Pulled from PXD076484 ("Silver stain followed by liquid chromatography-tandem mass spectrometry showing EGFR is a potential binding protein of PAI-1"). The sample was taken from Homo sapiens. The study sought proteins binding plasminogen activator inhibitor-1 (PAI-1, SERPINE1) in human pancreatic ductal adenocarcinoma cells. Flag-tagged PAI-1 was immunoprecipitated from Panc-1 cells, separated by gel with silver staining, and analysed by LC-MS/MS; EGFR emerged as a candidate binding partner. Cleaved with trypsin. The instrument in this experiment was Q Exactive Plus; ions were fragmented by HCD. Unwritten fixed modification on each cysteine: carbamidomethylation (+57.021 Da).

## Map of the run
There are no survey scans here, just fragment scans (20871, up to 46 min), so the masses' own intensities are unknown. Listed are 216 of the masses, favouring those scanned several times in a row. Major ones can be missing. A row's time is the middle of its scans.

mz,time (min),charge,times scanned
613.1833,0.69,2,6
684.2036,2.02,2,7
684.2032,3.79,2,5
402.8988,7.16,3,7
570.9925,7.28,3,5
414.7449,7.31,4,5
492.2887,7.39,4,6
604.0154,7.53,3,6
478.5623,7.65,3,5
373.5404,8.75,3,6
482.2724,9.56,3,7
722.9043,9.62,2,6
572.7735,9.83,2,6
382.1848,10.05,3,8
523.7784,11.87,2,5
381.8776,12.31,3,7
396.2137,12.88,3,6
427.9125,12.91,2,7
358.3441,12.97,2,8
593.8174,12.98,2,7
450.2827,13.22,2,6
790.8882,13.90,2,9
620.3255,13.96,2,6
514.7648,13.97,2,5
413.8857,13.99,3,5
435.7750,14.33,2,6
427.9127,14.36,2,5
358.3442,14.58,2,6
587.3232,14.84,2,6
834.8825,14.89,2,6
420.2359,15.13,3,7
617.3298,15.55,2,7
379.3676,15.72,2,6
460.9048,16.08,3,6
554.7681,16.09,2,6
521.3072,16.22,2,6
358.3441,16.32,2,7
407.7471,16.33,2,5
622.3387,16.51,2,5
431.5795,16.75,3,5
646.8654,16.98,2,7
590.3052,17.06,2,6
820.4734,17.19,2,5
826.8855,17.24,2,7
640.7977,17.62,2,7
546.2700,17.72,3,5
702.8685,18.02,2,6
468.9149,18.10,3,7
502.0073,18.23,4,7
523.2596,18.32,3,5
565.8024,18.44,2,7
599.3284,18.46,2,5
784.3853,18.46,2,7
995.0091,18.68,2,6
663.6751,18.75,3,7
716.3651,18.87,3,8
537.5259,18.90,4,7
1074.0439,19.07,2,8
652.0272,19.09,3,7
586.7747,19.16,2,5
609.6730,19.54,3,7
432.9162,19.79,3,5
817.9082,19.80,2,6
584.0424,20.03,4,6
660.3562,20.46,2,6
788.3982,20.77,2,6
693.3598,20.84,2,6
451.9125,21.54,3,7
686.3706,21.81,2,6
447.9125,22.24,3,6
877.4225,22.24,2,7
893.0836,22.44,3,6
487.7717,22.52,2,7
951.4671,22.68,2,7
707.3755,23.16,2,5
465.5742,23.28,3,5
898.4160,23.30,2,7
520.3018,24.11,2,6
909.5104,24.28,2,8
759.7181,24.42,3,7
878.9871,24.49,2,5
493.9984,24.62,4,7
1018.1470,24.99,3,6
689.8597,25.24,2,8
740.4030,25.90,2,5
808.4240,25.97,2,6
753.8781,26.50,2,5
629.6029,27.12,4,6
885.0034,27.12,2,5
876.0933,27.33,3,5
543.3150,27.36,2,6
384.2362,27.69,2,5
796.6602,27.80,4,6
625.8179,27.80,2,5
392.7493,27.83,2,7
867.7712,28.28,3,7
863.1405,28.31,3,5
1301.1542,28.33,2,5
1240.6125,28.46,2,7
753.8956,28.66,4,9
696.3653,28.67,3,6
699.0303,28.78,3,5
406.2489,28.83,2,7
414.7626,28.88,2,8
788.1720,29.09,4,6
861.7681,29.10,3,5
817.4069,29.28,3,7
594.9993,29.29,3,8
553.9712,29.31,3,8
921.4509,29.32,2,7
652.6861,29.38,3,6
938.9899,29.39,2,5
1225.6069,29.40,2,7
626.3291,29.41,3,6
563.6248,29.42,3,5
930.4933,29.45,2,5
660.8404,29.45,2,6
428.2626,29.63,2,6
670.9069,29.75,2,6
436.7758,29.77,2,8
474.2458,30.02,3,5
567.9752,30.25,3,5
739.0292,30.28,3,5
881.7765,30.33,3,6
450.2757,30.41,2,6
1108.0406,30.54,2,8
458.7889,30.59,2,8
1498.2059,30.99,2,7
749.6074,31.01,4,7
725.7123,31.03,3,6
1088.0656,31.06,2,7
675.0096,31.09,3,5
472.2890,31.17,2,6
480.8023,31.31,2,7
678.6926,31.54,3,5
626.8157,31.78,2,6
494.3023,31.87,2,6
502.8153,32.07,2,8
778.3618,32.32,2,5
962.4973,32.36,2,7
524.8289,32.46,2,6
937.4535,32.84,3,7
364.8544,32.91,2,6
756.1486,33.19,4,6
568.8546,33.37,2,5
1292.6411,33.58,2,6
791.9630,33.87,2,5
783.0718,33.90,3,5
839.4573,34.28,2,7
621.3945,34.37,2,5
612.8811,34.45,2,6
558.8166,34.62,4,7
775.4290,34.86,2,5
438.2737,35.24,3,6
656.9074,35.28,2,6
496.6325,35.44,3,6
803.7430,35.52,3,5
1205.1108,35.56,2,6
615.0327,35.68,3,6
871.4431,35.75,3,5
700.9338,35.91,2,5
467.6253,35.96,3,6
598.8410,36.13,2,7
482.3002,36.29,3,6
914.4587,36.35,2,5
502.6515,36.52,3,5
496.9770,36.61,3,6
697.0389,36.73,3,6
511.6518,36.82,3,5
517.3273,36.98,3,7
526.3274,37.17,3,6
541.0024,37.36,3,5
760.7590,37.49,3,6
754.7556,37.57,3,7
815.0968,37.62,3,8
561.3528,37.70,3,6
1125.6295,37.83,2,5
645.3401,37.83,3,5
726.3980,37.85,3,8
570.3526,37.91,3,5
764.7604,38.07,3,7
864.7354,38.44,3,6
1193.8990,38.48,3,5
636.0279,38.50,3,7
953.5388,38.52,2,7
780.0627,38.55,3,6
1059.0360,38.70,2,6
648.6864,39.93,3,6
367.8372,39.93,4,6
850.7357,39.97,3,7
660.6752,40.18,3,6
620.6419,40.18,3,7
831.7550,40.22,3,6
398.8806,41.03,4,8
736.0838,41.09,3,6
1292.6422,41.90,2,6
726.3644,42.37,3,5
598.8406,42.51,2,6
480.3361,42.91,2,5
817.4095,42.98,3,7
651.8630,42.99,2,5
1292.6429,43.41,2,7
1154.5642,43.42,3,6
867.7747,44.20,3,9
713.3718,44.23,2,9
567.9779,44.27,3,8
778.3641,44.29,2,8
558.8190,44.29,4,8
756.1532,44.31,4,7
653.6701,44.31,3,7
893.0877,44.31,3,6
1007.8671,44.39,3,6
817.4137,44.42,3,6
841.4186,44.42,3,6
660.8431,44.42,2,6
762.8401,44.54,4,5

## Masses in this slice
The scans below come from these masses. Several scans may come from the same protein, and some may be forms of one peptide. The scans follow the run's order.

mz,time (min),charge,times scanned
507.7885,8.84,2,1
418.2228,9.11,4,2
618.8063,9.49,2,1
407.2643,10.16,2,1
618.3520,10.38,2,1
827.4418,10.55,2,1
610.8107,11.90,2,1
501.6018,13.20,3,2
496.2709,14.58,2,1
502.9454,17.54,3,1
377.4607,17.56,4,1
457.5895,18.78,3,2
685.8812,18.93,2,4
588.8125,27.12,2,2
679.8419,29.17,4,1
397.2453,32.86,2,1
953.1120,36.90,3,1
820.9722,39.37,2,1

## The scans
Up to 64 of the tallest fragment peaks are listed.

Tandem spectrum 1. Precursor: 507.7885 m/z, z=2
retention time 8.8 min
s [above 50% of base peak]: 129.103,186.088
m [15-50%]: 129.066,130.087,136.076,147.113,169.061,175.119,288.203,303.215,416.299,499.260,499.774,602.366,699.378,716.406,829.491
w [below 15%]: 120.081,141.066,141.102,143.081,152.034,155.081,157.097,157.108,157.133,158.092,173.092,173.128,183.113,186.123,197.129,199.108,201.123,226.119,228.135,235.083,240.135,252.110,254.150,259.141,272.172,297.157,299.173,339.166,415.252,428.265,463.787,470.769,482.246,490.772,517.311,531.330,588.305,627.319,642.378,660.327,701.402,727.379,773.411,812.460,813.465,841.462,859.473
Best hit: no reliable match

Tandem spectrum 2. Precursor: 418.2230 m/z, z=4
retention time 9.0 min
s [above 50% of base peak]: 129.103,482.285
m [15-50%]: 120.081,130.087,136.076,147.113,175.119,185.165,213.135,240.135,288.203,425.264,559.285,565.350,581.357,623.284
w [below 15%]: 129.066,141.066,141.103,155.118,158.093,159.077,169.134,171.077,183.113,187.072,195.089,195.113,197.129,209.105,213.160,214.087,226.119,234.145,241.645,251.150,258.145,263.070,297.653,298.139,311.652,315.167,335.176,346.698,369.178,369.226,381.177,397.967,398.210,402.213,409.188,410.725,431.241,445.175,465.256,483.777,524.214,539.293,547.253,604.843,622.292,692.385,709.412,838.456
Best hit: KADM[+15.9949]LEKEQVGHIR
Chance of being right: 0.99
Protein: Serine/threonine-protein kinase 38 (STK38, Q15208)
Peak identities:
- y1, 175.119
- y2, 288.203
- y3, 425.264
- y3^2, 213.135
- y4, 482.285
- y4^2, 241.645
- y5, 581.357
- y6, 709.412
- y7, 838.456
- y8^2, 483.777
- y10^2, 604.843
- b3, 315.167
- y1-NH3, 158.093
- y4-NH3, 465.256
- y6-NH3, 692.385
- y6-NH3^2, 346.698
- y7-H2O^2, 410.725
- y9-H2O^2, 539.293
- b2-NH3, 183.113
- b3-NH3, 298.139
- b4-NH3, 445.175
- AD-CO internal, 159.077
- AD internal, 187.072
- GH internal, 195.089
- EK-H2O internal, 240.135
- HI internal, 251.150
- EK internal, 258.145
- DM[+15.9949] internal, 263.070

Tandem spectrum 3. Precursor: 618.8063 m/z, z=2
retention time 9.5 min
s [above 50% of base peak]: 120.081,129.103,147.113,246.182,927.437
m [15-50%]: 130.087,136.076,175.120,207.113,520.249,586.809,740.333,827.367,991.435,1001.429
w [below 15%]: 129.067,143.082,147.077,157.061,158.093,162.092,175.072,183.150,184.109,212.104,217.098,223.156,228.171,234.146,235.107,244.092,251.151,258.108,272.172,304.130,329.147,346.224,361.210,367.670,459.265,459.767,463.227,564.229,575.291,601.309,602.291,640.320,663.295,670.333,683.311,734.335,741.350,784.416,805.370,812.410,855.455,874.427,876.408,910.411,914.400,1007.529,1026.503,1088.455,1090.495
Best hit: RMM[+15.9949]EVAAADVK
Chance of being right: 0.60
Runners-up: RM[+15.9949]MEVAAADVK (prob. 0.40)
Protein: Cytosolic non-specific dipeptidase (CNDP2, Q96KP4)
Peak identities under the best match:
- y1, 147.113
- y2, 246.182
- y3, 361.210
- b4, 564.229
- b5, 663.295
- b6, 734.335
- b6^2, 367.670
- b7, 805.370
- b8, 876.408
- b9, 991.435
- b10, 1090.495
- y1-H2O, 129.103
- y1-NH3, 130.087
- y2-H2O, 228.171
- y8-H2O, 784.416
- b6-CH4SO, 670.333
- b8-CH4SO, 812.410
- b9-CH4SO, 927.437
- b10-CH4SO, 1026.503
- precursor-CH4SO^2, 586.809
- AAD internal, 258.108
- AAAD internal, 329.147
Apparently also in the isolation window: FSSSSGYGGGSSR (2+, m/z 618.27): y1 175.120, b2 235.107, y5 463.227, y6 520.249, y7 683.311, y8 740.333, y9 827.367, y10 914.400, y11 1001.429, y12 1088.455

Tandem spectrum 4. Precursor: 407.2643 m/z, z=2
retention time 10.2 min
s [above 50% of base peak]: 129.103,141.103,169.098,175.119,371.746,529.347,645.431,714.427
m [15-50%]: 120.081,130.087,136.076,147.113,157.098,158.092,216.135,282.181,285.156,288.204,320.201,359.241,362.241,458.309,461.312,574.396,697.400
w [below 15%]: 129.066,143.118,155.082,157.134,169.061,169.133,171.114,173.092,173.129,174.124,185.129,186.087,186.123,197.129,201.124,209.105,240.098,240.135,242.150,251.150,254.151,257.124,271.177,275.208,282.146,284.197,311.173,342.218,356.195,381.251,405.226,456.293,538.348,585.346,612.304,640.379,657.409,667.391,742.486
Best hit: APIKEKK
Chance of being right: 0.90
Protein: Coronin-2B (CORO2B, Q9UQ03)
Peak identities:
- y1, 147.113
- y2, 275.208
- y5, 645.431
- y6, 742.486
- y6^2, 371.746
- b2, 169.098
- b3, 282.181
- y1-H2O, 129.103
- y1-NH3, 130.087
- b4-NH3^2, 197.129
- a2, 141.103
Apparently also in the isolation window: VGQAVALR (2+, m/z 407.25): b2 157.098, y1 175.119, b3 285.156, y2 288.204, b4 356.195, y3 359.241, y4 458.309, y5 529.347, y6 657.409, y7 714.427

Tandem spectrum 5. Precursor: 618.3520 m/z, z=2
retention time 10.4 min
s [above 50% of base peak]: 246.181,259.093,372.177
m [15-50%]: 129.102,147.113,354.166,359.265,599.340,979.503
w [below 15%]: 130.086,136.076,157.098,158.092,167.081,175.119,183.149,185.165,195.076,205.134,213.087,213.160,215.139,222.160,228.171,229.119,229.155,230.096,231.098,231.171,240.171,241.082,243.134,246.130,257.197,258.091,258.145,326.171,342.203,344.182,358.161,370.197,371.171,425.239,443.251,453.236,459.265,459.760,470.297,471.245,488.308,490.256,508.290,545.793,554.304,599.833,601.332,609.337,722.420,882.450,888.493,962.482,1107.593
Best hit: KKPCITYGLR
Chance of being right: 0.90
Protein: Cytosolic non-specific dipeptidase (CNDP2, Q96KP4)
Peak identities:
- y1, 175.119
- y4, 508.290
- y5, 609.337
- y6, 722.420
- y7, 882.450
- y8, 979.503
- y8^2, 490.256
- y9, 1107.593
- y9^2, 554.304
- b2, 257.197
- y1-NH3, 158.092
- y8-NH3, 962.482
- y9-NH3^2, 545.793
- b2-NH3, 240.171
- immonium Y, 136.076

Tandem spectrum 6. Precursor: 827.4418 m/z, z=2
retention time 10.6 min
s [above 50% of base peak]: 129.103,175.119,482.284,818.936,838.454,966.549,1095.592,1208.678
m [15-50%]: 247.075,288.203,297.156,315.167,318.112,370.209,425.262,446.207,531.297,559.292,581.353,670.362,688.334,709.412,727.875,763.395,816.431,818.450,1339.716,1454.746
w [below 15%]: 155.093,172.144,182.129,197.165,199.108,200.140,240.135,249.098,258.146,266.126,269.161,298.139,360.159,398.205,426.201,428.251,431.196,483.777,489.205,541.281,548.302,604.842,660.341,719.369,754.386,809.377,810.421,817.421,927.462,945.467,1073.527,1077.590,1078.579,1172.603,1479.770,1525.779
Relative to scan 2, this peptide measures about 15.99 Da lighter. Shared peaks include scan 2's y2, y3, y4, y5, y6, y7, y8^2 and y10^2.
Best hit: KADMLEKEQVGHIR
Chance of being right: 0.99
Protein: Serine/threonine-protein kinase 38 (STK38, Q15208)
Peak identities:
- y1, 175.119
- y2, 288.203
- y3, 425.262
- y4, 482.284
- y5, 581.353
- y6, 709.412
- y7, 838.454
- y8, 966.549
- y8^2, 483.777
- y9, 1095.592
- y9^2, 548.302
- y10, 1208.678
- y10^2, 604.842
- y11, 1339.716
- y11^2, 670.362
- y12, 1454.746
- y12^2, 727.875
- y13, 1525.779
- y13^2, 763.395
- b2, 200.140
- b3, 315.167
- b4, 446.207
- b5, 559.292
- b6, 688.334
- b7, 816.431
- b8, 945.467
- b9, 1073.527
- b10, 1172.603
- b13, 1479.770
- y9-H2O, 1077.590
- y12-NH3^2, 719.369
- y13-H2O^2, 754.386
- b2-H2O, 182.129
- b3-H2O, 297.156
- b3-NH3, 298.139
- b5-H2O, 541.281
- b8-H2O, 927.462
- a2, 172.144
- a5, 531.297
- a6, 660.341
- precursor-NH3^2, 818.936
- EK-H2O internal, 240.135
- DM internal, 247.075
- EK internal, 258.146
- ADM internal, 318.112
- DML internal, 360.159
- ADML internal, 431.196
- DMLE internal, 489.205

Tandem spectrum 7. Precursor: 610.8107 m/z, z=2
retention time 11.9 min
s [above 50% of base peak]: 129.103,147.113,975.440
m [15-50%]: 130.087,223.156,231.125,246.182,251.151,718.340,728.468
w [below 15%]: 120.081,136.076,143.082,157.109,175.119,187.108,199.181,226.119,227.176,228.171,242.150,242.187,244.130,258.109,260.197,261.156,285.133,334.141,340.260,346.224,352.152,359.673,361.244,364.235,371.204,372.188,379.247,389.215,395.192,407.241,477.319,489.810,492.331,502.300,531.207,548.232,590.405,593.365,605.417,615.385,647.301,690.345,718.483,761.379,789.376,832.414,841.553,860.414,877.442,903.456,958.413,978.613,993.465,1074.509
Best hit: RMMEVAAADVK
Chance of being right: 0.99
Protein: Cytosolic non-specific dipeptidase (CNDP2, Q96KP4)
Peak identities:
- y1, 147.113
- y2, 246.182
- b4, 548.232
- b5, 647.301
- b6, 718.340
- b6^2, 359.673
- b7, 789.376
- b7^2, 395.192
- b8, 860.414
- b9, 975.440
- b10, 1074.509
- y1-H2O, 129.103
- y1-NH3, 130.087
- y2-H2O, 228.171
- b4-NH3, 531.207
- b9-NH3, 958.413
- a6, 690.345
- a7, 761.379
- a8, 832.414
- AA internal, 143.082
- VAA internal, 242.150
- AAD internal, 258.109

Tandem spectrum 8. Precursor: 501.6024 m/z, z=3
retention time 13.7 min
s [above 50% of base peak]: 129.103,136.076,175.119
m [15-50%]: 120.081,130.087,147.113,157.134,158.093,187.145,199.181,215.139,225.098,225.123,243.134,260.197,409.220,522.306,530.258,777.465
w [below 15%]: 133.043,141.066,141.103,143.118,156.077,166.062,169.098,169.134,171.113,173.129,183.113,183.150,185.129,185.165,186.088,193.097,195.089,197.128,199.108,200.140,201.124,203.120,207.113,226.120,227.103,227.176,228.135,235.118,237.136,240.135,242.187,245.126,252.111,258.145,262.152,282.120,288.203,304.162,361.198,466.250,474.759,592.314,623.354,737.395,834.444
Best hit: QKVHCLNTLFSR
Chance of being right: 0.99
Protein: Probable ATP-dependent RNA helicase DDX6 (DDX6, P26196)
Peak identities:
- y1, 175.119
- y2, 262.152
- y3, 409.220
- y4, 522.306
- y5, 623.354
- y6, 737.395
- y1-NH3, 158.093
- y2-NH3, 245.126
- b2-NH3, 240.135
- immonium F, 120.081
- immonium C(cam), 133.043

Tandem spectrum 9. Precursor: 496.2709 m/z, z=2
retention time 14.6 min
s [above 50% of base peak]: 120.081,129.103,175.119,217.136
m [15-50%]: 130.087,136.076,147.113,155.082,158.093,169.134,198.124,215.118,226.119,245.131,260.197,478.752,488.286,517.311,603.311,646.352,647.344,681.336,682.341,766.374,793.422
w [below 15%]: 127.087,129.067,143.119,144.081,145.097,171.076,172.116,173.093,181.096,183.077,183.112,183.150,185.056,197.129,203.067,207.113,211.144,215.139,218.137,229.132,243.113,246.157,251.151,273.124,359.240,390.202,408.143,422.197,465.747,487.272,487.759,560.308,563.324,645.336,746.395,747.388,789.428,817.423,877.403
Best hit: [+42.0106]-RFEGLTAR
Chance of being right: 0.80
Runners-up: another sequence or form (prob. 0.20)
Protein: Serine/threonine-protein kinase 38 (STK38, Q15208), if the peptide is right
Peak identities:
- y1, 175.119
- y2, 246.157
- y5, 517.311
- y6, 646.352
- y7, 793.422
- b5, 645.336
- b7, 817.423
- y1-NH3, 158.093
- y2-NH3, 229.132
- a7, 789.428
- precursor-NH3^2, 487.759
- immonium F, 120.081

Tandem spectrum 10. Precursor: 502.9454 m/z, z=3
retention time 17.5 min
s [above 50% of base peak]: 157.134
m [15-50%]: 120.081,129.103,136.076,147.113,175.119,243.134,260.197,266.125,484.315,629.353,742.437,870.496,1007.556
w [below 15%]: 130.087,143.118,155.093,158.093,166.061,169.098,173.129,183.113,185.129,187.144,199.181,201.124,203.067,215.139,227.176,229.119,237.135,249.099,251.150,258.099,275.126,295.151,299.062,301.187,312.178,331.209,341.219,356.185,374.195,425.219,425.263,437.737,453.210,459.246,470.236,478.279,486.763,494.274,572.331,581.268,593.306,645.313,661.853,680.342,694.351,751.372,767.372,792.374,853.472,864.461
Best hit: AIDSIHQLGFIHR
Chance of being right: 0.99
Protein: Serine/threonine-protein kinase 38 (STK38, Q15208)
Peak identities:
- y1, 175.119
- y2, 312.178
- y3, 425.263
- y4, 572.331
- y5, 629.353
- y6, 742.437
- y7, 870.496
- y8, 1007.556
- y11^2, 661.853
- b2, 185.129
- y1-NH3, 158.093
- y2-NH3, 295.151
- y7-NH3, 853.472
- b7-H2O^2, 374.195
- b9-H2O^2, 459.246
- a2, 157.134
- SI-CO internal, 173.129
- SI-H2O internal, 183.113
- SI internal, 201.124
- DS internal, 203.067
- ID internal, 229.119
- IH internal, 251.150
- HQ internal, 266.125
- DSIH internal, 453.210
- immonium F, 120.081

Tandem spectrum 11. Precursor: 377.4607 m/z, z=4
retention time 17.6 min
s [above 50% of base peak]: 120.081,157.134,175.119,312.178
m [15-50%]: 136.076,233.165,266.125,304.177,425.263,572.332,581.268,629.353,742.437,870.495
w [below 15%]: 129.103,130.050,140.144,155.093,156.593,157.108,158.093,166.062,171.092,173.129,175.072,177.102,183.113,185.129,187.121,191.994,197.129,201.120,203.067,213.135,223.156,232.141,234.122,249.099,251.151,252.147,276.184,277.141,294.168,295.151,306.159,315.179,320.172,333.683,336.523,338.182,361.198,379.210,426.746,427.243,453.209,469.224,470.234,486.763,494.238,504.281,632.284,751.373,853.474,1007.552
The same neutral mass as scan 10, at another charge and at about the same time. The peaks in common include scan 10's y1, y2, y3, y4, y5, y6, y7 and y8.
Best hit: AIDSIHQLGFIHR
Chance of being right: 0.99
Protein: Serine/threonine-protein kinase 38 (STK38, Q15208)
Peak identities:
- y1, 175.119
- y2, 312.178
- y2^2, 156.593
- y3, 425.263
- y3^2, 213.135
- y4, 572.332
- y5, 629.353
- y5^2, 315.179
- y6, 742.437
- y7, 870.495
- y8, 1007.552
- y8^2, 504.281
- y8^3, 336.523
- b2, 185.129
- y1-H2O, 157.108
- y1-NH3, 158.093
- y2-H2O, 294.168
- y2-NH3, 295.151
- y7-NH3, 853.474
- y7-NH3^2, 427.243
- a2, 157.134
- DS-CO internal, 175.072
- DS internal, 203.067
- IH-CO internal, 223.156
- IH internal, 251.151
- HQ internal, 266.125
- SIH-H2O internal, 320.172
- SIH internal, 338.182
- IHQ internal, 379.210
- DSIH internal, 453.209
- immonium F, 120.081

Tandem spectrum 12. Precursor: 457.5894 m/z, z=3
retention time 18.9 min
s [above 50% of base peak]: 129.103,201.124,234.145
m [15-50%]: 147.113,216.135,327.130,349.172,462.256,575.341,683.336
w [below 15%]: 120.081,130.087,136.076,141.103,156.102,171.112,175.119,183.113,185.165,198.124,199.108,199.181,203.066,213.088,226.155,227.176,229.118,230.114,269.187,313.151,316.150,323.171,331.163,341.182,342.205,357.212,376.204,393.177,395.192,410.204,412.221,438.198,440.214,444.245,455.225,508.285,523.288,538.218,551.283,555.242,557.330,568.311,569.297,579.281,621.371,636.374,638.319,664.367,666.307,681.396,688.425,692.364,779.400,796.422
Best hit: DIKPDNLLLDSK
Chance of being right: 0.99
Protein: Serine/threonine-protein kinase 38 (STK38, Q15208)
Peak identities:
- y1, 147.113
- y2, 234.145
- y3, 349.172
- y4, 462.256
- y5, 575.341
- y6, 688.425
- b2, 229.118
- b3, 357.212
- b5, 569.297
- b6, 683.336
- b7, 796.422
- y1-H2O, 129.103
- y1-NH3, 130.087
- y2-H2O, 216.135
- y3-H2O, 331.163
- y4-H2O, 444.245
- y5-H2O, 557.330
- b5-H2O, 551.283
- b6-NH3, 666.307
- b7-NH3, 779.400
- a2, 201.124
- LL-CO internal, 199.181
- DS internal, 203.066
- PD internal, 213.088
- KP internal, 226.155
- LL internal, 227.176
- LDS internal, 316.150
- PDN internal, 327.130
- KPD internal, 341.182
- LLD internal, 342.205
- PDNL internal, 440.214
- KPDN internal, 455.225

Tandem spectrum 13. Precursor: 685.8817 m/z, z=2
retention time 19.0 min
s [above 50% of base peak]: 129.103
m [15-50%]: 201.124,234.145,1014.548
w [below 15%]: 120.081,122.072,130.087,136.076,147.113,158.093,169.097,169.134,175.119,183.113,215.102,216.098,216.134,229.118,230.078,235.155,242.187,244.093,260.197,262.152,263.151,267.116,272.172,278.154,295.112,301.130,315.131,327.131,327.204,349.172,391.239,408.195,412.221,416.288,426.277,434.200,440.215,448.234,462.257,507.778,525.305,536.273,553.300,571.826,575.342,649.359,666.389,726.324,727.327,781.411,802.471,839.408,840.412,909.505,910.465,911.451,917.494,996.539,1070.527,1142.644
Same neutral mass as scan 12, in a different charge state and at about the same time. Shared peaks include scan 12's b2, y1, y2, y3, y4 and y5.
Best hit: DIKPDNLLLDSK
Chance of being right: 0.99
Protein: Serine/threonine-protein kinase 38 (STK38, Q15208)
Peak identities:
- y1, 147.113
- y2, 234.145
- y3, 349.172
- y4, 462.257
- y5, 575.342
- y7, 802.471
- y8, 917.494
- y9, 1014.548
- y9^2, 507.778
- y10, 1142.644
- y10^2, 571.826
- b2, 229.118
- b8, 909.505
- y1-H2O, 129.103
- y1-NH3, 130.087
- y2-H2O, 216.134
- y9-H2O, 996.539
- a2, 201.124
- PDN internal, 327.131
- PDNL internal, 440.215
- PDNLL internal, 553.300

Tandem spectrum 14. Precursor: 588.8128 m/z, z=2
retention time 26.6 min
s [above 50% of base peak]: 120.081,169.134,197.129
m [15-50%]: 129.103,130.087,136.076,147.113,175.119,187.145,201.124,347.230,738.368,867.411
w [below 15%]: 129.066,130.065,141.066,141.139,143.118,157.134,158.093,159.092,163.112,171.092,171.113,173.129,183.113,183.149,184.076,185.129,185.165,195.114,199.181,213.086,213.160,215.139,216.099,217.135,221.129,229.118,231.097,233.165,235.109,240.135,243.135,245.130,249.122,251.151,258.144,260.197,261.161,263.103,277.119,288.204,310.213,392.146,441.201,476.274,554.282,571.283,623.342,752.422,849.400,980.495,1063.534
Best hit: [+26.0157]-LGLEDFESLK
Chance of being right: 0.75
Runners-up: another sequence or form (prob. 0.25)
Protein: Serine/threonine-protein kinase 38 (STK38, Q15208), if the peptide is right
Peak identities:
- y1, 147.113
- y2, 260.197
- y3, 347.230
- y4, 476.274
- y5, 623.342
- y6, 738.368
- y7, 867.411
- y8, 980.495
- b2, 197.129
- b3, 310.213
- b5, 554.282
- y1-H2O, 129.103
- y1-NH3, 130.087
- y7-H2O, 849.400
- a2, 169.134
- GL-CO internal, 143.118
- GL internal, 171.113
- SL-CO internal, 173.129
- SL-H2O internal, 183.113
- SL internal, 201.124
- LE-CO internal, 215.139
- DF-CO internal, 235.109
- LE internal, 243.135
- FE-CO internal, 249.122
- DF internal, 263.103
- FE internal, 277.119
- EDF internal, 392.146
- immonium F, 120.081

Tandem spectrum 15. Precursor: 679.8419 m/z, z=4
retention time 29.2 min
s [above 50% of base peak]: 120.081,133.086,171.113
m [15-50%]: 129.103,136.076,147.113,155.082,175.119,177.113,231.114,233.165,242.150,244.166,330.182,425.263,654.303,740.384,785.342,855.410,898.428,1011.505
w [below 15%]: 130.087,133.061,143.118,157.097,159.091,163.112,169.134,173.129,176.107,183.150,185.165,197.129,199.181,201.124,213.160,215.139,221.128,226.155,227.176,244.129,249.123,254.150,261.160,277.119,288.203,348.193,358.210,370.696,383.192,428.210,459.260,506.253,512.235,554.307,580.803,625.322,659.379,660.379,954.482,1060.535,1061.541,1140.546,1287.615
Best hit: IGAPGVEEIKSNSFFEGVDWEHIR
Chance of being right: 0.99
Protein: Serine/threonine-protein kinase 38 (STK38, Q15208)
Peak identities:
- y1, 175.119
- y2, 288.203
- y3, 425.263
- y4, 554.307
- y5, 740.384
- y5^2, 370.696
- y6, 855.410
- y6^2, 428.210
- y7, 954.482
- y8, 1011.505
- y8^2, 506.253
- y9, 1140.546
- y10, 1287.615
- b2, 171.113
- b3, 242.150
- a2, 143.118
- GV-CO internal, 129.103
- PG internal, 155.082
- GV internal, 157.097
- FE-CO internal, 249.123
- PGV internal, 254.150
- FE internal, 277.119
- PGVE internal, 383.192
- PGVEE internal, 512.235
- PGVEEI internal, 625.322
- immonium F, 120.081
- immonium W, 159.091

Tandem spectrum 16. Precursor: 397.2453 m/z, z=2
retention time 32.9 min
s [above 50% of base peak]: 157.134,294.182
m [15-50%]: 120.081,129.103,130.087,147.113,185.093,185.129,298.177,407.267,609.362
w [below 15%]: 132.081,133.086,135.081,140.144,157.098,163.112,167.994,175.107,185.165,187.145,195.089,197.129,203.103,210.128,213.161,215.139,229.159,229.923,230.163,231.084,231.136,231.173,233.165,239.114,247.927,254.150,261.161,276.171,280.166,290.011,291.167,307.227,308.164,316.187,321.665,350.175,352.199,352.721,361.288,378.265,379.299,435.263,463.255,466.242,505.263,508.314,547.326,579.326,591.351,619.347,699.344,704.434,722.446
Best hit: ALTTLFK
Chance of being right: 0.99
Protein: Cytosolic non-specific dipeptidase (CNDP2, Q96KP4)
Peak identities:
- y1, 147.113
- y2, 294.182
- y3, 407.267
- y4, 508.314
- y5, 609.362
- y6, 722.446
- b2, 185.129
- y1-H2O, 129.103
- y1-NH3, 130.087
- y2-H2O, 276.171
- y5-H2O, 591.351
- y6-H2O, 704.434
- y6-H2O^2, 352.721
- a2, 157.134
- TT-CO internal, 175.107
- TT-H2O internal, 185.093
- LT-CO internal, 187.145
- LT-H2O internal, 197.129
- TT internal, 203.103
- LT internal, 215.139
- LF-CO internal, 233.165
- LF internal, 261.161
- LTT-H2O internal, 298.177
- LTT internal, 316.187
- TTLF internal, 463.255
- immonium F, 120.081

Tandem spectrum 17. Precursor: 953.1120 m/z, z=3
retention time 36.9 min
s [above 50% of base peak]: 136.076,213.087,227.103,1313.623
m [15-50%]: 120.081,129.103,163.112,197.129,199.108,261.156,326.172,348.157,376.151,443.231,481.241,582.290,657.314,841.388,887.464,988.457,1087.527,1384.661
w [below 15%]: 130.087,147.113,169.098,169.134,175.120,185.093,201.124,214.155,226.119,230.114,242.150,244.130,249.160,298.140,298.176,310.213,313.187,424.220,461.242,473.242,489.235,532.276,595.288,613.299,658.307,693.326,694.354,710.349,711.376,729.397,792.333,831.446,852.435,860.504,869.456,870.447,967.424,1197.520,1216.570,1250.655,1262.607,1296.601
Best hit: QLAFS[+79.9663]TVGTPDYIAPEVFMQTGYNK
Chance of being right: 0.45
Runners-up: QLAFST[+79.9663]VGTPDYIAPEVFMQTGYNK (prob. 0.30); QLAFSTVGT[+79.9663]PDYIAPEVFMQTGYNK (prob. 0.20)
Protein: Serine/threonine-protein kinase 38 (STK38, Q15208)
Peak identities under the best match:
- y1, 147.113
- y2, 261.156
- y3, 424.220
- y4, 481.241
- y5, 582.290
- y6, 710.349
- y7, 841.388
- y8, 988.457
- y9, 1087.527
- y10, 1216.570
- y11, 1313.623
- y11^2, 657.314
- y12, 1384.661
- b2, 242.150
- b3, 313.187
- b11, 1197.520
- y1-H2O, 129.103
- y1-NH3, 130.087
- y2-NH3, 244.130
- y6-NH3, 693.326
- y11-NH3, 1296.601
- b4-NH3, 443.231
- b7-H3PO4, 729.397
- b9-H3PO4, 887.464
- b9-H2O, 967.424
- b12-H3PO4, 1262.607
- a2, 214.155
- AP internal, 169.098
- PD-CO internal, 185.093
- TP internal, 199.108
- TV internal, 201.124
- PD internal, 213.087
- PE internal, 227.103
- QT internal, 230.114
- APE internal, 298.140
- PEV internal, 326.172
- PDY internal, 376.151
- PEVF internal, 473.242
- PDYI internal, 489.235
- immonium F, 120.081
- immonium Y, 136.076

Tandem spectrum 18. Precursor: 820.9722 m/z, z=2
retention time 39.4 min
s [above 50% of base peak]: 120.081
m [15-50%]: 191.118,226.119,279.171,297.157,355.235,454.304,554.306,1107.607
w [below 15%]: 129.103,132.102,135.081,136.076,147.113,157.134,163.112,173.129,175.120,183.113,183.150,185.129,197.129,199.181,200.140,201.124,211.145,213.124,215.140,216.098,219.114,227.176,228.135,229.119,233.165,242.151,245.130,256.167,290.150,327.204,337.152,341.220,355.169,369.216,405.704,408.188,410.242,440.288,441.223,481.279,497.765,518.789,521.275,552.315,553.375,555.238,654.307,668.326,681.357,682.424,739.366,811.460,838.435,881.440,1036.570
Best hit: LLQVVEEPQALAAFL
Chance of being right: 0.99
Protein: Glutamate-rich WD repeat-containing protein 1 (GRWD1, Q9BQ67)
Peak identities:
- y1, 132.102
- y2, 279.171
- b2, 227.176
- b3, 355.235
- b4, 454.304
- b5, 553.375
- b7, 811.460
- b9, 1036.570
- b10, 1107.607
- a2, 199.181
- AL-CO internal, 157.134
- AL internal, 185.129
- AF-CO internal, 191.118
- QV-CO internal, 200.140
- VE-CO internal, 201.124
- AF internal, 219.114
- PQ internal, 226.119
- QV internal, 228.135
- VE internal, 229.119
- LQ internal, 242.151
- ALA internal, 256.167
- AAF internal, 290.150
- PQA internal, 297.157
- QVV internal, 327.204
- LQV internal, 341.220
- PQAL internal, 410.242
- LQVV internal, 440.288
- PQALA internal, 481.279
- PQALAA internal, 552.315
- immonium F, 120.081

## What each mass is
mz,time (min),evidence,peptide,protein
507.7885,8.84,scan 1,not assigned,-
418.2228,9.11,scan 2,KADM[+15.9949]LEKEQVGHIR,STK38
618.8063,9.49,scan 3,RMM[+15.9949]EVAAADVK (site uncertain),CNDP2
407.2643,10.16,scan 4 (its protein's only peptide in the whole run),APIKEKK,CORO2B (rests on one peptide)
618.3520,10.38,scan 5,KKPCITYGLR,CNDP2
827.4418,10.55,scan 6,KADMLEKEQVGHIR,STK38
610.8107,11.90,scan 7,RMMEVAAADVK,CNDP2
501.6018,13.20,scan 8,QKVHCLNTLFSR,DDX6
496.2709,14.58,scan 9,[+42.0106]-RFEGLTAR (uncertain),"STK38, if the peptide is right"
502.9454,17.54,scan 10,AIDSIHQLGFIHR,STK38
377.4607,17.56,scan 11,AIDSIHQLGFIHR,STK38
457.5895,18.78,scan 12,DIKPDNLLLDSK,STK38
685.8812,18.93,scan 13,DIKPDNLLLDSK,STK38
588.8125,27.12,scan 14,[+26.0157]-LGLEDFESLK (uncertain),"STK38, if the peptide is right"
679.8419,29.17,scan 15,IGAPGVEEIKSNSFFEGVDWEHIR,STK38
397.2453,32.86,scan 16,ALTTLFK,CNDP2
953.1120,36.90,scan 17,QLAFS[+79.9663]TVGTPDYIAPEVFMQTGYNK (site uncertain),STK38
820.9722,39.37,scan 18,LLQVVEEPQALAAFL,GRWD1

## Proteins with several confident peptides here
- Scans 2, 6, 10, 11, 12, 13, 15 and 17: 5 peptides of Serine/threonine-protein kinase 38 (STK38, Q15208). These scans cover residues 122-135, 199-223, 277-301 and 368-391 of its 465 residues. Scans 9 and 14 may belong here too.
- Scans 3, 5, 7 and 16: 3 peptides of Cytosolic non-specific dipeptidase (CNDP2, Q96KP4). These scans cover residues 3-9, 43-53 and 202-211 of its 475 residues.